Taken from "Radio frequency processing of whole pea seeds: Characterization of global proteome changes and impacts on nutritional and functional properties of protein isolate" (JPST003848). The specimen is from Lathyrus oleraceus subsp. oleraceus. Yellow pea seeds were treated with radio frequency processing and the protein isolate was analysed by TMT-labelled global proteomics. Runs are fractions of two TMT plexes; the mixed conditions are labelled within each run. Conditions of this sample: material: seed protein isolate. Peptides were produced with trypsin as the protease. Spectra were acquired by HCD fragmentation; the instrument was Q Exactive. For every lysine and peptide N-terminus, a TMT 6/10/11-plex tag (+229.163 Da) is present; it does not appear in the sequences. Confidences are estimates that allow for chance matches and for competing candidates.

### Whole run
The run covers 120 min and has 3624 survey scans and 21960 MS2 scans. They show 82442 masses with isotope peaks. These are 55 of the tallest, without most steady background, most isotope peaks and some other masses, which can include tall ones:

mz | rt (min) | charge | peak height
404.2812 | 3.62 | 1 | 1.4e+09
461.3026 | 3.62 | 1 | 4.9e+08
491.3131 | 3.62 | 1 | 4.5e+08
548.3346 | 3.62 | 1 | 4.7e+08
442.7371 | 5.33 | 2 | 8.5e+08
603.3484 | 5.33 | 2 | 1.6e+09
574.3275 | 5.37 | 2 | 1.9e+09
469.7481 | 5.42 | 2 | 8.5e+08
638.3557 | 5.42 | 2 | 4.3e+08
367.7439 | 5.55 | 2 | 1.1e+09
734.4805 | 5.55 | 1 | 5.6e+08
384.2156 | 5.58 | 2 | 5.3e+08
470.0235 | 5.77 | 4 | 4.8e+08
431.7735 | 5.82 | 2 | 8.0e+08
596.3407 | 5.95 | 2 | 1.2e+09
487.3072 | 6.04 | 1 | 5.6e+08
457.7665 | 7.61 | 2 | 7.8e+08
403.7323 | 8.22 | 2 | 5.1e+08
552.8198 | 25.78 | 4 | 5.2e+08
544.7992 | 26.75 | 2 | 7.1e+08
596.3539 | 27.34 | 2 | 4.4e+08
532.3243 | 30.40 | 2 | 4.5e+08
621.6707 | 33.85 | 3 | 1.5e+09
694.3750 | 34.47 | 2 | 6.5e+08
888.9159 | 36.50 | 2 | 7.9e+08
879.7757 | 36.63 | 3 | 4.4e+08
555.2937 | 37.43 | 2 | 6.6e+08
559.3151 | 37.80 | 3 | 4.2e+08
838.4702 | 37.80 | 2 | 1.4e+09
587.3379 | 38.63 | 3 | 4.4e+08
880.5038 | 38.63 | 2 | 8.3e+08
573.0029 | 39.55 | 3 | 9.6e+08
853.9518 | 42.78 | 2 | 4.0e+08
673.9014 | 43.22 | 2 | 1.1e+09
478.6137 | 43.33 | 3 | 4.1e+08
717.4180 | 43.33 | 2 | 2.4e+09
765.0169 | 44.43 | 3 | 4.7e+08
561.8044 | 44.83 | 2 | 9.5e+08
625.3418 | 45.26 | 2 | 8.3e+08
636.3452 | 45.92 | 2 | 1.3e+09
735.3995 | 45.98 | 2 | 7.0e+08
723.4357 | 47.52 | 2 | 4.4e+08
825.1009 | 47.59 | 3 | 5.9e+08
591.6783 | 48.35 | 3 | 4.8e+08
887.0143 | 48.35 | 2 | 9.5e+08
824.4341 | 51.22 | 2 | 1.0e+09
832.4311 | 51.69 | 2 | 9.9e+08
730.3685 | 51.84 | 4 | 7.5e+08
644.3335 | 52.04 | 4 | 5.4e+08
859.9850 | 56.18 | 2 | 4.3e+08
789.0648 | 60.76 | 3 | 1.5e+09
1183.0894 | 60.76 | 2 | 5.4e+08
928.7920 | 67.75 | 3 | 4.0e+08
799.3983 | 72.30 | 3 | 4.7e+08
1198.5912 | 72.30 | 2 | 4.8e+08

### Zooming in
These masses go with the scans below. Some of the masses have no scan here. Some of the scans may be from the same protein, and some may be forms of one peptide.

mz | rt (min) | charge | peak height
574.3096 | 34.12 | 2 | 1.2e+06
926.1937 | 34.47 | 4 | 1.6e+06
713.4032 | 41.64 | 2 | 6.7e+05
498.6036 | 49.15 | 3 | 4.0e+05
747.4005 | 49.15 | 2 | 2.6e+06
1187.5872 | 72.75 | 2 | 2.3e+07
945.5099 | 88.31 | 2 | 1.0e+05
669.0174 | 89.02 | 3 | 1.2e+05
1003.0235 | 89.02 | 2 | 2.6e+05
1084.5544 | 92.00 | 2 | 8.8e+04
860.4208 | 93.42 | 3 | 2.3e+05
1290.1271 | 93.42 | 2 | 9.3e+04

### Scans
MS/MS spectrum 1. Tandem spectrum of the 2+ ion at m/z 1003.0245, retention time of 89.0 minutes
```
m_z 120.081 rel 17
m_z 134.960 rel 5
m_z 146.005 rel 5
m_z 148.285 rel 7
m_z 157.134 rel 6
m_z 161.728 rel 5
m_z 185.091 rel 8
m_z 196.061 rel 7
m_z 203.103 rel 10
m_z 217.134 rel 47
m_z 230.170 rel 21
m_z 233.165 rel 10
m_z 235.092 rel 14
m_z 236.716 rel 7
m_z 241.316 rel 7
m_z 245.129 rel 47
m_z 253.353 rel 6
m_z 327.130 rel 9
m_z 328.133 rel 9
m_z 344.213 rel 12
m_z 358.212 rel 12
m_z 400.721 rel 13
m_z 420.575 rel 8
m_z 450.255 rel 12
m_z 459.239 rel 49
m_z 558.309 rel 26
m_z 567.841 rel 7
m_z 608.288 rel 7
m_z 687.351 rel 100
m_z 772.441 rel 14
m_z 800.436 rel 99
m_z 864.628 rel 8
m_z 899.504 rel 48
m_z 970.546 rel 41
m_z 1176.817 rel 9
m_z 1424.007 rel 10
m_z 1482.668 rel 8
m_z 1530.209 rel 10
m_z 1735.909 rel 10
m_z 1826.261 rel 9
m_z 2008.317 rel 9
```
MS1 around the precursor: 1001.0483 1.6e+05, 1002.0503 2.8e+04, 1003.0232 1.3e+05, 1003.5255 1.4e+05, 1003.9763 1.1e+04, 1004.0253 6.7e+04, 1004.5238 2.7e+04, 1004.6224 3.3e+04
Assignment: NDVELVAINDPFITTD
Posterior probability: 0.99
Protein: Glyceraldehyde-3-phosphate dehydrogenase (KIW84_052836, A0A9D4WR48)
Annotation:
  120.081 immonium F
  185.091 int. TT-H2O
  203.103 int. TT
  217.134 int. PF-CO
  230.170 whole tag
  235.092 y2
  245.129 int. PF
  327.130 int. NDP
  344.213 b1
  358.212 int. PFI
  459.239 b2
  558.309 b3
  687.351 b4
  772.441 a5
  800.436 b5
  899.504 b6
  970.546 b7

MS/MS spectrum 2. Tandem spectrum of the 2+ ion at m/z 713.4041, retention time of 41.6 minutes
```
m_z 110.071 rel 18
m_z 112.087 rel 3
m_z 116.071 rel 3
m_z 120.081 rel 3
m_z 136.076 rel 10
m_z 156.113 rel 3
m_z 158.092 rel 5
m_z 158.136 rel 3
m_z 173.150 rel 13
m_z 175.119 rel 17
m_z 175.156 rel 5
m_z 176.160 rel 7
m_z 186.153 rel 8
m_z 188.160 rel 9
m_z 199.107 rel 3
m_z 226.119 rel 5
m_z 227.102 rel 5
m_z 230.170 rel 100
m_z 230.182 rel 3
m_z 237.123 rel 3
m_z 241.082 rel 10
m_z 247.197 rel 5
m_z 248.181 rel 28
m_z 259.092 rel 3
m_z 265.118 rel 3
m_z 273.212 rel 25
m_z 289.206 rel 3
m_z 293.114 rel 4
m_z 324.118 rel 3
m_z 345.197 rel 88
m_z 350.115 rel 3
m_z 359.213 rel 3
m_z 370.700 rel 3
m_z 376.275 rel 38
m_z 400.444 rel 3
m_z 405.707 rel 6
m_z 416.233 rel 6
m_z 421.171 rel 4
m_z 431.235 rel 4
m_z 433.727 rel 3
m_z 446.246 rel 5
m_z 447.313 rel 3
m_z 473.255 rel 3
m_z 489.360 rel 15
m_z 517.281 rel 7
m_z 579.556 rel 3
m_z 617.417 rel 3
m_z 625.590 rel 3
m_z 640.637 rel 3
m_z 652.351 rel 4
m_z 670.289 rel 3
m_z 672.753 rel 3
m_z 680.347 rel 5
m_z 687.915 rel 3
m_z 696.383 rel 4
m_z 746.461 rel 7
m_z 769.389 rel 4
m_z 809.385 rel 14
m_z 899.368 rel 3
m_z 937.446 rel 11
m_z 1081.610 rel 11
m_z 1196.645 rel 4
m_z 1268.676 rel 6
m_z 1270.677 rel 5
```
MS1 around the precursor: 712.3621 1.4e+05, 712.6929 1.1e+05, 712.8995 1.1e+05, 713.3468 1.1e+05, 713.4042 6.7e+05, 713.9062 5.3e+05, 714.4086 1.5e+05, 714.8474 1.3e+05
Assignment: N[Deamidated]ATYEQIK
Posterior probability: 0.99
Protein: Glyceraldehyde-3-phosphate dehydrogenase (KIW84_052836, A0A9D4WR48)
Annotation:
  136.076 immonium Y
  230.170 whole tag
  345.197 b1
  376.275 y1
  416.233 b2
  421.171 int. YEQ
  489.360 y2
  517.281 b3
  617.417 y3
  652.351 a4
  680.347 b4
  746.461 y4
  809.385 b5
  937.446 b6
  1081.610 y7

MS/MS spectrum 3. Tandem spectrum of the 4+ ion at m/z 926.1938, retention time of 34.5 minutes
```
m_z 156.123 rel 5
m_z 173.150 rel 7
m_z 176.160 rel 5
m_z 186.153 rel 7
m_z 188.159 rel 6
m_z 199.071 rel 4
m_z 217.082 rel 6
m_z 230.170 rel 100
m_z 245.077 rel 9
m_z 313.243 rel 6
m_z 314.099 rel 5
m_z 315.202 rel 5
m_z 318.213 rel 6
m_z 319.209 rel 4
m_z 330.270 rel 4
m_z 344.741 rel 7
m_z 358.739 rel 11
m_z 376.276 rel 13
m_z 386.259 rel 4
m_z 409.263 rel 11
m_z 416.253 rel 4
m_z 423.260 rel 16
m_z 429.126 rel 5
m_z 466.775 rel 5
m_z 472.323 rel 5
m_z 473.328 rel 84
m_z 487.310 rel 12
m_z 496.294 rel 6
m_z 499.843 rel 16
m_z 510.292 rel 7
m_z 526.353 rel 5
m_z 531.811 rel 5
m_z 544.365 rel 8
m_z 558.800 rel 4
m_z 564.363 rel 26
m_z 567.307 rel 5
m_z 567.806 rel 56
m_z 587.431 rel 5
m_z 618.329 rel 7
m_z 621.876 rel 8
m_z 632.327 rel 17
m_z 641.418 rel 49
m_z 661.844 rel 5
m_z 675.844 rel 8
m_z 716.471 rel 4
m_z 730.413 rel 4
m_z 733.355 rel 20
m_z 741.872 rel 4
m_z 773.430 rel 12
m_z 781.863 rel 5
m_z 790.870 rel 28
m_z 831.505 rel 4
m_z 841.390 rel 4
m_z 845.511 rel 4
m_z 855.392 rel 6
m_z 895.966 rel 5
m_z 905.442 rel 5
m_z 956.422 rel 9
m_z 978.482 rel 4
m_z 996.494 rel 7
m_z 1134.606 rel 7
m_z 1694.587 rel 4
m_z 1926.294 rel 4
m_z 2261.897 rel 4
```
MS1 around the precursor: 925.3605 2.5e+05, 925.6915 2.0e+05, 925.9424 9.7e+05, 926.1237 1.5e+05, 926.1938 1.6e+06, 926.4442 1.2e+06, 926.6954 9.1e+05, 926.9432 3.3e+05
Assignment: KEESSDESDDESDEDSSEDEKPAPK selected as M+1
Posterior probability: 0.99
Protein: RRM domain-containing protein (KIW84_074014, A0A9D4VQF2)
Annotation:
  199.071 int. ES-H2O
  217.082 int. ES
  230.170 whole tag
  245.077 int. DE
  358.739 b2^2+
  376.276 y1
  423.260 b3^2+
  466.775 b4^2+
  473.328 y2
  487.310 int. EK
  499.843 y5^2+
  510.292 b5^2+
  526.353 y3-H2O
  544.365 y3
  558.800 b6-H2O^2+
  564.363 y6^2+
  567.806 b6^2+
  587.431 b1
  621.876 y7^2+
  632.327 b7^2+
  641.418 y4
  675.844 b8^2+
  716.471 b2
  733.355 b9^2+
  773.430 y10^2+
  781.863 b10-H2O^2+
  790.870 b10^2+
  845.511 b3
  855.392 b11^2+
  956.422 b13^2+
  996.494 y14^2+
  1134.606 b6

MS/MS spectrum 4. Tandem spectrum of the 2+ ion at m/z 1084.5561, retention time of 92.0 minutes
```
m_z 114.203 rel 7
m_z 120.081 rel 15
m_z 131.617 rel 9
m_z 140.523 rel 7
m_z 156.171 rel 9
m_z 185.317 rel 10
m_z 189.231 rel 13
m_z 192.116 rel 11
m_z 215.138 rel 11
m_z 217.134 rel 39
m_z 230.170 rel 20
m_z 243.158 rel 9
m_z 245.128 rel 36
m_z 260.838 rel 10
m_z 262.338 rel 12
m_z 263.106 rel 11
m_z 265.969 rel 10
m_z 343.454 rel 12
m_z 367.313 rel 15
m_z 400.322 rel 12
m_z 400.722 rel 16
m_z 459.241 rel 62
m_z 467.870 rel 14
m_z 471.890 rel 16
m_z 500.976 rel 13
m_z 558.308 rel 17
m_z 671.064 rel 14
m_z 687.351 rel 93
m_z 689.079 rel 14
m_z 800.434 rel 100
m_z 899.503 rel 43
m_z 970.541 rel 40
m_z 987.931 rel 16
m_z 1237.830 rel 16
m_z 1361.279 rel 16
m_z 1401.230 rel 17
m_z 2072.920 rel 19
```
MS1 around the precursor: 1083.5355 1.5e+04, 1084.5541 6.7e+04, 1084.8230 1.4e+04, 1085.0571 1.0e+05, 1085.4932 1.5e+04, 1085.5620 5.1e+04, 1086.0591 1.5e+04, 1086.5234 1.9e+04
Against scan 1, the neutral mass is about 163.06 Da heavier. The peaks in common include that scan's b2, b3, b4, b5, b6 and b7.
Assignment: NDVELVAINDPFITTDY
Posterior probability: 0.80
Protein: Glyceraldehyde-3-phosphate dehydrogenase (KIW84_052836, A0A9D4WR48), if the peptide is right
Annotation:
  120.081 immonium F
  215.138 int. IT
  217.134 int. PF-CO
  230.170 whole tag
  245.128 int. PF
  459.241 b2
  558.308 b3
  687.351 b4
  800.434 b5
  899.503 b6
  970.541 b7

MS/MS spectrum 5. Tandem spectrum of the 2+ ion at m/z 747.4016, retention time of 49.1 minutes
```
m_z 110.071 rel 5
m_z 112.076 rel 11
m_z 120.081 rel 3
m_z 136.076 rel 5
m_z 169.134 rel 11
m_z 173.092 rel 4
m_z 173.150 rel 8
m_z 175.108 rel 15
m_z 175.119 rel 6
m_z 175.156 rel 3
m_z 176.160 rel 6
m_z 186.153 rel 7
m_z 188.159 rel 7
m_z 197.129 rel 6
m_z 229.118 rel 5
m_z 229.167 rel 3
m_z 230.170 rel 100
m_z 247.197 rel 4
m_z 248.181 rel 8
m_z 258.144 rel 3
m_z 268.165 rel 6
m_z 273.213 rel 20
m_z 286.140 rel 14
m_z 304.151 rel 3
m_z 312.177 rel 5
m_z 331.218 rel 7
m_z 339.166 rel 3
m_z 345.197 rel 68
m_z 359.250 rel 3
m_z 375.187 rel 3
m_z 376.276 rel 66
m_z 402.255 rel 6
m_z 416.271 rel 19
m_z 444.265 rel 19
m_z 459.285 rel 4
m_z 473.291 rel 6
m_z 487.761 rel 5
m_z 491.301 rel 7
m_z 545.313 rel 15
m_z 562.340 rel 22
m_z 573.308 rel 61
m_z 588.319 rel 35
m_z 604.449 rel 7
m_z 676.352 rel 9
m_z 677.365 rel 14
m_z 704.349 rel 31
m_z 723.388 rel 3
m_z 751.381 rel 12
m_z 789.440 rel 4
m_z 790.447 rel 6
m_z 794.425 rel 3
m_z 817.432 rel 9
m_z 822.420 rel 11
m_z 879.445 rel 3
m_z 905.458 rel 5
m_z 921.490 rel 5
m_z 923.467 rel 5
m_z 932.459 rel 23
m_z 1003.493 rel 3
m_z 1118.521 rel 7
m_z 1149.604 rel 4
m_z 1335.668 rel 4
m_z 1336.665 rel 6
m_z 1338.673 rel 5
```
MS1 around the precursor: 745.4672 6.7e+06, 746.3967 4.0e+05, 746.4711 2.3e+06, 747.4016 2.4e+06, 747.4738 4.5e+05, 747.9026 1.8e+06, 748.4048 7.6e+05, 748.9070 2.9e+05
Assignment: DVEMIDADK
Posterior probability: 0.99
Protein: RRM domain-containing protein (KIW84_074014, A0A9D4VQF2)
Annotation:
  229.118 int. VE
  230.170 whole tag
  345.197 b1
  359.250 y1-NH3
  376.276 y1
  416.271 a2
  444.265 b2
  473.291 y2-H2O
  491.301 y2
  545.313 a3
  562.340 y3
  573.308 b3
  676.352 a4
  677.365 y4
  704.349 b4
  789.440 a5
  790.447 y5
  817.432 b5
  921.490 y6
  932.459 b6
  1003.493 b7
  1118.521 b8
  1149.604 y8

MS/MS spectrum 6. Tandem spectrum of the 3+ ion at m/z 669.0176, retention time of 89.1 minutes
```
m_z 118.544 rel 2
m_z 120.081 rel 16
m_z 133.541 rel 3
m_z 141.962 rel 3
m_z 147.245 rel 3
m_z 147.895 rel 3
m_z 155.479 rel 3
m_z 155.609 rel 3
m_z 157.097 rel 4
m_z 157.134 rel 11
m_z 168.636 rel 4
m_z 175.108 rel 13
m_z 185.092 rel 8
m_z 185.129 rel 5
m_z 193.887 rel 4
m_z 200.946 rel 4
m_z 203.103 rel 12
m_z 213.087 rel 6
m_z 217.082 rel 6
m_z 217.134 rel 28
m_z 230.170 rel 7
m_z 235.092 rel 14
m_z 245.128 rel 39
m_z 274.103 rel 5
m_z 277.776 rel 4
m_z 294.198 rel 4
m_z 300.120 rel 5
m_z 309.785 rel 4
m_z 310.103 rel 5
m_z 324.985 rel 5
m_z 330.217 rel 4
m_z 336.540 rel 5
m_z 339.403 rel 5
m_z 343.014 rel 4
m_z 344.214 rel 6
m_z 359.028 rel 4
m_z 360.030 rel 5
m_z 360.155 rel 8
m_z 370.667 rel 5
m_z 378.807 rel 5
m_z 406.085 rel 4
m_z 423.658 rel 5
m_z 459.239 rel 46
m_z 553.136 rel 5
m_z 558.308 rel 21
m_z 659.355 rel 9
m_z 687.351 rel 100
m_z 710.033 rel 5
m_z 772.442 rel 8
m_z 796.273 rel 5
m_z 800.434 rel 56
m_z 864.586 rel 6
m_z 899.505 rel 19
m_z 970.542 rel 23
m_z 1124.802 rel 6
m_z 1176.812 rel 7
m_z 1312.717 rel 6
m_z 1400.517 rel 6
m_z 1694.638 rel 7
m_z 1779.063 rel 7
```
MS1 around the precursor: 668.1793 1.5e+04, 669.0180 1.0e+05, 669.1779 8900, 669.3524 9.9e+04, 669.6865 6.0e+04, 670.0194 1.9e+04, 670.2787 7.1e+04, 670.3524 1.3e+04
Same neutral mass as scan 1, in a different charge state and at about the same time. Shared peaks include that scan's b1, b2, b3, b4, b5, b6, b7 and y2.
Assignment: NDVELVAINDPFITTD
Posterior probability: 0.99
Protein: Glyceraldehyde-3-phosphate dehydrogenase (KIW84_052836, A0A9D4WR48)
Annotation:
  120.081 immonium F
  157.134 int. AI-CO
  175.108 int. TT-CO
  185.092 int. DP-CO
  185.129 int. AI
  203.103 int. TT
  213.087 int. DP
  217.082 y2-H2O
  217.134 int. PF-CO
  230.170 whole tag
  235.092 y2
  245.128 int. PF
  344.214 b1
  360.155 int. DPF
  459.239 b2
  558.308 b3
  659.355 a4
  687.351 b4
  772.442 a5
  800.434 b5
  899.505 b6
  970.542 b7

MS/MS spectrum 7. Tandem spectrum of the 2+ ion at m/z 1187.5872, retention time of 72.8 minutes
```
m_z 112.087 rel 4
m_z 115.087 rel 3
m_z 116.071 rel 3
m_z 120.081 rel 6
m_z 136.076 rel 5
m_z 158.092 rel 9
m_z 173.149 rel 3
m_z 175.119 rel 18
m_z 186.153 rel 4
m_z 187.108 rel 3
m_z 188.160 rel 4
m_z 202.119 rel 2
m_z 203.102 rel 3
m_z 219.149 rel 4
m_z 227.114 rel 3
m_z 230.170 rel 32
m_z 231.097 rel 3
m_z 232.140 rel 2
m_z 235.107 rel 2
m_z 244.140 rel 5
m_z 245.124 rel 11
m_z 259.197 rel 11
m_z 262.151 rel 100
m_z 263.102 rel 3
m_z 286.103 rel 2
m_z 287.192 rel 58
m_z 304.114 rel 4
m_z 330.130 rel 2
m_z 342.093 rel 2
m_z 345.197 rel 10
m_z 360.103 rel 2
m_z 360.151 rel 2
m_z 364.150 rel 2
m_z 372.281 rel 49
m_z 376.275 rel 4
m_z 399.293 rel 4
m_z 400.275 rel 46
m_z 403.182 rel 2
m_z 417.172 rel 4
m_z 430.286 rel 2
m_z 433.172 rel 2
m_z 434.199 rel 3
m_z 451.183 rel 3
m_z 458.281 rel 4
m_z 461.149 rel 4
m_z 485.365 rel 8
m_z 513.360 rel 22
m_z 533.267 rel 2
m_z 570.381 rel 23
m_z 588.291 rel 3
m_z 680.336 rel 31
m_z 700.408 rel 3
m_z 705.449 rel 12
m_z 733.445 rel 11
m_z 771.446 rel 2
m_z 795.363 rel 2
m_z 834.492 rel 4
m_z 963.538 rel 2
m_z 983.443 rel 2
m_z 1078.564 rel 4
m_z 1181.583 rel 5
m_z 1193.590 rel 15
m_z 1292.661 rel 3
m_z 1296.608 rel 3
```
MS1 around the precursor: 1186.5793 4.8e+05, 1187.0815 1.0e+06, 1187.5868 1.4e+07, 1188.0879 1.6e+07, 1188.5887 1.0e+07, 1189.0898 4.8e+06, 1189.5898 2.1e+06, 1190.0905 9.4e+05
Assignment: GILGYTEDDVVSTDFVGDSR
Posterior probability: 0.99
Protein: Glyceraldehyde-3-phosphate dehydrogenase (KIW84_052836, A0A9D4WR48)
Annotation:
  112.087 immonium R-NH3
  120.081 immonium F
  136.076 immonium Y
  158.092 y1-NH3
  175.119 y1
  187.108 int. VS
  203.102 int. TE-CO
  230.170 whole tag
  231.097 int. TE
  235.107 int. DF-CO
  244.140 y2-H2O
  245.124 y2-NH3
  259.197 a1
  262.151 y2
  263.102 int. DF
  286.103 int. STD-H2O
  287.192 b1
  304.114 int. STD
  330.130 int. DDV
  342.093 int. EDD-H2O
  360.103 int. EDD
  360.151 y3-NH3
  364.150 int. TDF
  372.281 a2
  400.275 b2
  403.182 int. VSTD
  417.172 y4-NH3
  434.199 y4
  451.183 int. GYTE
  461.149 int. TEDD
  485.365 a3
  513.360 b3
  533.267 y5
  570.381 b4
  680.336 y6
  705.449 a5
  733.445 b5
  795.363 y7
  834.492 b6
  963.538 b7
  983.443 y9
  1078.564 b8
  1181.583 y11
  1193.590 b9
  1292.661 b10
  1296.608 y12

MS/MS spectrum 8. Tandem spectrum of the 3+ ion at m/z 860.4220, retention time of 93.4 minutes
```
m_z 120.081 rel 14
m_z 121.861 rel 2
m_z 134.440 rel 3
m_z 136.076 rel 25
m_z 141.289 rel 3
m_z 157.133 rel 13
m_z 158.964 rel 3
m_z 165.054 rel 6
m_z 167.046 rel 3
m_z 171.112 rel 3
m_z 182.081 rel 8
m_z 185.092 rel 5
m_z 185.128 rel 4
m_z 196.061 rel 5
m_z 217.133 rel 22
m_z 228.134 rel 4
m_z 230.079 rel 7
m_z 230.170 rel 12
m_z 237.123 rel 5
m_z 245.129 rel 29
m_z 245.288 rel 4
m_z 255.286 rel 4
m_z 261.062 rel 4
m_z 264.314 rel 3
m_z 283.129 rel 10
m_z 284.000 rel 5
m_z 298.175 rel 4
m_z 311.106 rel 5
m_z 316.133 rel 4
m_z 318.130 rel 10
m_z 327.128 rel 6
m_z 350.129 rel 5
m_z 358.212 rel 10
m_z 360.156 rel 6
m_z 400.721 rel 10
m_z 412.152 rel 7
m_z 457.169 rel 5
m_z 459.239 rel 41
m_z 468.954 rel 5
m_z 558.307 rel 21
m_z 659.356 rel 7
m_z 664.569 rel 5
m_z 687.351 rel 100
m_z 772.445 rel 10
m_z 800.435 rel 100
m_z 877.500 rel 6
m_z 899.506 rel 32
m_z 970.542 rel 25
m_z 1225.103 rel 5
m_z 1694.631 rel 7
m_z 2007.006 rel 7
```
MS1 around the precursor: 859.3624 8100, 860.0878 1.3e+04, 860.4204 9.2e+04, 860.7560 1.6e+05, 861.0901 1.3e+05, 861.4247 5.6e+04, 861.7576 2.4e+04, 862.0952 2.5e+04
Against scan 1, the neutral mass is about 574.21 Da heavier. The peaks in common include that scan's b2, b3, b4, b5, b6 and b7.
Assignment: NDVELVAINDPFITTDYM[Oxidation]TY
Posterior probability: 0.85
Could also be: NDVELVAINDP[Oxidation]FITTDYMTY (0.05)
Protein: Glyceraldehyde-3-phosphate dehydrogenase (KIW84_052836, A0A9D4WR48)
Annotation for the first candidate:
  120.081 immonium F
  136.076 immonium Y
  157.133 int. AI-CO
  171.112 int. VA
  182.081 y1
  185.128 int. AI
  217.133 int. PF-CO
  228.134 int. IN
  230.079 int. ND
  230.170 whole tag
  245.129 int. PF
  283.129 y2
  311.106 int. YM[Oxidation]
  318.130 int. TTD
  327.128 int. NDP
  358.212 int. PFI
  360.156 int. DPF
  412.152 y3-H2O
  459.239 b2
  558.307 b3
  659.356 a4
  687.351 b4
  772.445 a5
  800.435 b5
  899.506 b6
  970.542 b7

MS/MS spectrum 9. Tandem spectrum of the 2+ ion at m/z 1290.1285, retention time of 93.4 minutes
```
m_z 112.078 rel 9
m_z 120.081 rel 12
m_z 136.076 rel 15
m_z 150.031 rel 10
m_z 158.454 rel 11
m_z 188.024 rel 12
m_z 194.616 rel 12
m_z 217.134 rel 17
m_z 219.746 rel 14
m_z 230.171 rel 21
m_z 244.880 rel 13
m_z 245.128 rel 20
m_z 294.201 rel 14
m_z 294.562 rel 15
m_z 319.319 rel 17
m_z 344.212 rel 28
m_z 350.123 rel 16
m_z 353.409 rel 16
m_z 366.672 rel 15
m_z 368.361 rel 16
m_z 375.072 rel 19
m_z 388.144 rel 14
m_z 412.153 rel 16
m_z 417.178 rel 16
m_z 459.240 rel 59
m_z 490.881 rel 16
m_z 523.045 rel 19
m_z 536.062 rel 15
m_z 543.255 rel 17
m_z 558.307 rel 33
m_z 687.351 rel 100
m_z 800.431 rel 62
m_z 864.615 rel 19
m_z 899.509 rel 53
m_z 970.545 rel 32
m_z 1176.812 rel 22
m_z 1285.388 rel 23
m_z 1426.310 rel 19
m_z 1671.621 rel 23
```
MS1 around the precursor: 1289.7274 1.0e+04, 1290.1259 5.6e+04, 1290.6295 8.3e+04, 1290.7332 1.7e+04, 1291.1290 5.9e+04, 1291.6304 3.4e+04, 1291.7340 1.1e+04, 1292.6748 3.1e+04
The same neutral mass as scan 8, at another charge and at about the same time. The peaks in common include that scan's b2, b3, b4, b5, b6 and b7.
Assignment: NDVELVAINDPFITTDYM[Oxidation]TY
Posterior probability: 0.80
Could also be: NDVELVAINDP[Oxidation]FITTDYMTY (0.05)
Protein: Glyceraldehyde-3-phosphate dehydrogenase (KIW84_052836, A0A9D4WR48)
Annotation for the first candidate:
  120.081 immonium F
  136.076 immonium Y
  217.134 int. PF-CO
  230.171 whole tag
  245.128 int. PF
  344.212 b1
  412.153 y3-H2O
  459.240 b2
  558.307 b3
  687.351 b4
  800.431 b5
  899.509 b6
  970.545 b7

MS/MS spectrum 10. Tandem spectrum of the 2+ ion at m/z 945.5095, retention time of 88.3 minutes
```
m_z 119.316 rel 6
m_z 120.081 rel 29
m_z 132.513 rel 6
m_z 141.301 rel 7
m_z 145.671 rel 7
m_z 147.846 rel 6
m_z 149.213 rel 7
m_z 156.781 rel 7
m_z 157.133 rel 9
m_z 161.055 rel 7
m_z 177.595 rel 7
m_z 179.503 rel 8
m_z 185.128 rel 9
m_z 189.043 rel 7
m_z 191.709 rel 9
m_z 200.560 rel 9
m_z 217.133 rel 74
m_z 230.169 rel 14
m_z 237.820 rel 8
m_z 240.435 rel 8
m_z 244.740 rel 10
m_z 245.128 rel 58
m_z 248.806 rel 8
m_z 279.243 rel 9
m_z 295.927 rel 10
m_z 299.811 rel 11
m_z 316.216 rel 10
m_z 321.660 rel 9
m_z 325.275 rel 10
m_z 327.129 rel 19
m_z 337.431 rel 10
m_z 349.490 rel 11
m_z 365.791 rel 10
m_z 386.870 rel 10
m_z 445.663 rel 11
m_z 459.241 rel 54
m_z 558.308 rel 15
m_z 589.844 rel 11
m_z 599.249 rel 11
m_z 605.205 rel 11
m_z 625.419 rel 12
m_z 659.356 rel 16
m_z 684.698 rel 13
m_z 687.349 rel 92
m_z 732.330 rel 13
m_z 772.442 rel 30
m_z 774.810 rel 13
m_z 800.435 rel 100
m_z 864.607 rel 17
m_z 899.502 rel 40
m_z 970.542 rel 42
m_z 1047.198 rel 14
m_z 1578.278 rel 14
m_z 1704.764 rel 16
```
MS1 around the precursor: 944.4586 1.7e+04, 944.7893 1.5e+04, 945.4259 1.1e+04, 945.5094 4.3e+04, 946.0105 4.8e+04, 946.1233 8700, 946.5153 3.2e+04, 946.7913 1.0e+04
Compared with scan 6, this peptide measures about 115.03 Da lighter. The peaks in common include scan 6's b2, b3, b4, b5, b6 and b7.
Assignment: NDVELVAINDPFITT
Posterior probability: 0.60
Protein: Glyceraldehyde-3-phosphate dehydrogenase (KIW84_052836, A0A9D4WR48), if the peptide is right
Annotation:
  120.081 immonium F
  230.169 whole tag
  316.216 a1
  327.129 int. NDP
  459.241 b2
  558.308 b3
  659.356 a4
  687.349 b4
  772.442 a5
  800.435 b5
  899.502 b6
  970.542 b7

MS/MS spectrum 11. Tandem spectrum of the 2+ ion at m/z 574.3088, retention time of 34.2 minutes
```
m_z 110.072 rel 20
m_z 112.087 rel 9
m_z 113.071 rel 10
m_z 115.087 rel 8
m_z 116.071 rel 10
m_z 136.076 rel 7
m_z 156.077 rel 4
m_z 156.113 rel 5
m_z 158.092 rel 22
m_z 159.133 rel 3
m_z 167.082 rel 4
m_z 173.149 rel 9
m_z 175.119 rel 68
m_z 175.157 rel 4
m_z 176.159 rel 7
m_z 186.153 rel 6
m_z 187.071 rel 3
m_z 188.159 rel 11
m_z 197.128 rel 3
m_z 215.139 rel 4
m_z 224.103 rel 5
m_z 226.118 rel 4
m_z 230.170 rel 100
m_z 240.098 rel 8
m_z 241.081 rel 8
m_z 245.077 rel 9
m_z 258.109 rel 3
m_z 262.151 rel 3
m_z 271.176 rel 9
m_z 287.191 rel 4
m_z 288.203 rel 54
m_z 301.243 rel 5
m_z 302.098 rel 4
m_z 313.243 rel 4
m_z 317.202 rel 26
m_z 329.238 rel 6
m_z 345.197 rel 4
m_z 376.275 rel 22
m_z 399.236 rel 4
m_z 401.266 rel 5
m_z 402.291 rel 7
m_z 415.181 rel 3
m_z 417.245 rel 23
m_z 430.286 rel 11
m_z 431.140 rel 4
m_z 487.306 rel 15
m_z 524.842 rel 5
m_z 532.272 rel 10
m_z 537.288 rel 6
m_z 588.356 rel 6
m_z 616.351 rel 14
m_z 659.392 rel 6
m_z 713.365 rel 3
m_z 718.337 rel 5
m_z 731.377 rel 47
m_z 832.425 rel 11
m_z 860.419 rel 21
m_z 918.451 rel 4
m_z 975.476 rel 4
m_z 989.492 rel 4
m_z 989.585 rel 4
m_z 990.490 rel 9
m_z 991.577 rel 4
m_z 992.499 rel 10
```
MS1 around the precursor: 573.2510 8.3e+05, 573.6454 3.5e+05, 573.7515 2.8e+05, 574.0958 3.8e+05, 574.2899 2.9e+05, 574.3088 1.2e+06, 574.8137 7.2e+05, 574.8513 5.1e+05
Assignment: SIGEDEIR
Posterior probability: 0.45
Could also be: SLGEDEIR (0.45)
Protein: RRM domain-containing protein (KIW84_074014, A0A9D4VQF2)
Annotation for the first candidate:
  112.087 immonium R-NH3
  158.092 y1-NH3
  175.119 y1
  187.071 int. GE
  230.170 whole tag
  245.077 int. ED
  271.176 y2-NH3
  288.203 y2
  302.098 int. GED
  317.202 b1
  399.236 y3-H2O
  402.291 a2
  415.181 int. IGED
  417.245 y3
  430.286 b2
  431.140 int. GEDE
  487.306 b3
  532.272 y4
  588.356 a4
  616.351 b4
  713.365 b5-H2O
  718.337 y6
  731.377 b5
  832.425 a6
  860.419 b6

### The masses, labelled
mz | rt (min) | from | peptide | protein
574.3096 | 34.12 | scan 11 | SIGEDEIR (I or L uncertain) | RRM domain-containing protein (A0A9D4VQF2)
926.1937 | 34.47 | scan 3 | KEESSDESDDESDEDSSEDEKPAPK selected as M+1 | RRM domain-containing protein (A0A9D4VQF2)
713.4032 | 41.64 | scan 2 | N[Deamidated]ATYEQIK | Glyceraldehyde-3-phosphate dehydrogenase (A0A9D4WR48)
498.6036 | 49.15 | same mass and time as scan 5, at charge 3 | DVEMIDADK | RRM domain-containing protein (A0A9D4VQF2)
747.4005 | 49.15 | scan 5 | DVEMIDADK | RRM domain-containing protein (A0A9D4VQF2)
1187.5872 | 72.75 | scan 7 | GILGYTEDDVVSTDFVGDSR | Glyceraldehyde-3-phosphate dehydrogenase (A0A9D4WR48)
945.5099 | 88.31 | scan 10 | NDVELVAINDPFITT (uncertain) | Glyceraldehyde-3-phosphate dehydrogenase (A0A9D4WR48), if the peptide is right
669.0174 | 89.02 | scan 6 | NDVELVAINDPFITTD | Glyceraldehyde-3-phosphate dehydrogenase (A0A9D4WR48)
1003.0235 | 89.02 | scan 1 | NDVELVAINDPFITTD | Glyceraldehyde-3-phosphate dehydrogenase (A0A9D4WR48)
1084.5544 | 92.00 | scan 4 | NDVELVAINDPFITTDY (uncertain) | Glyceraldehyde-3-phosphate dehydrogenase (A0A9D4WR48), if the peptide is right
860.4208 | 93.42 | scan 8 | NDVELVAINDPFITTDYM[Oxidation]TY (site uncertain) | Glyceraldehyde-3-phosphate dehydrogenase (A0A9D4WR48)
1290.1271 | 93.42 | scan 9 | NDVELVAINDPFITTDYM[Oxidation]TY (site uncertain) | Glyceraldehyde-3-phosphate dehydrogenase (A0A9D4WR48)

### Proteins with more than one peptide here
- Scans 1, 2, 6, 7, 8 and 9: 4 peptides of Glyceraldehyde-3-phosphate dehydrogenase (KIW84_052836, A0A9D4WR48). These scans cover residues 29-48, 257-264 and 277-296 of its 340 residues. Scans 4 and 10 may belong here too.
- Scans 3, 5 and 11: 3 peptides of RRM domain-containing protein (KIW84_074014, A0A9D4VQF2). These scans cover residues 143-167, 328-336 and 461-468 of its 1673 residues.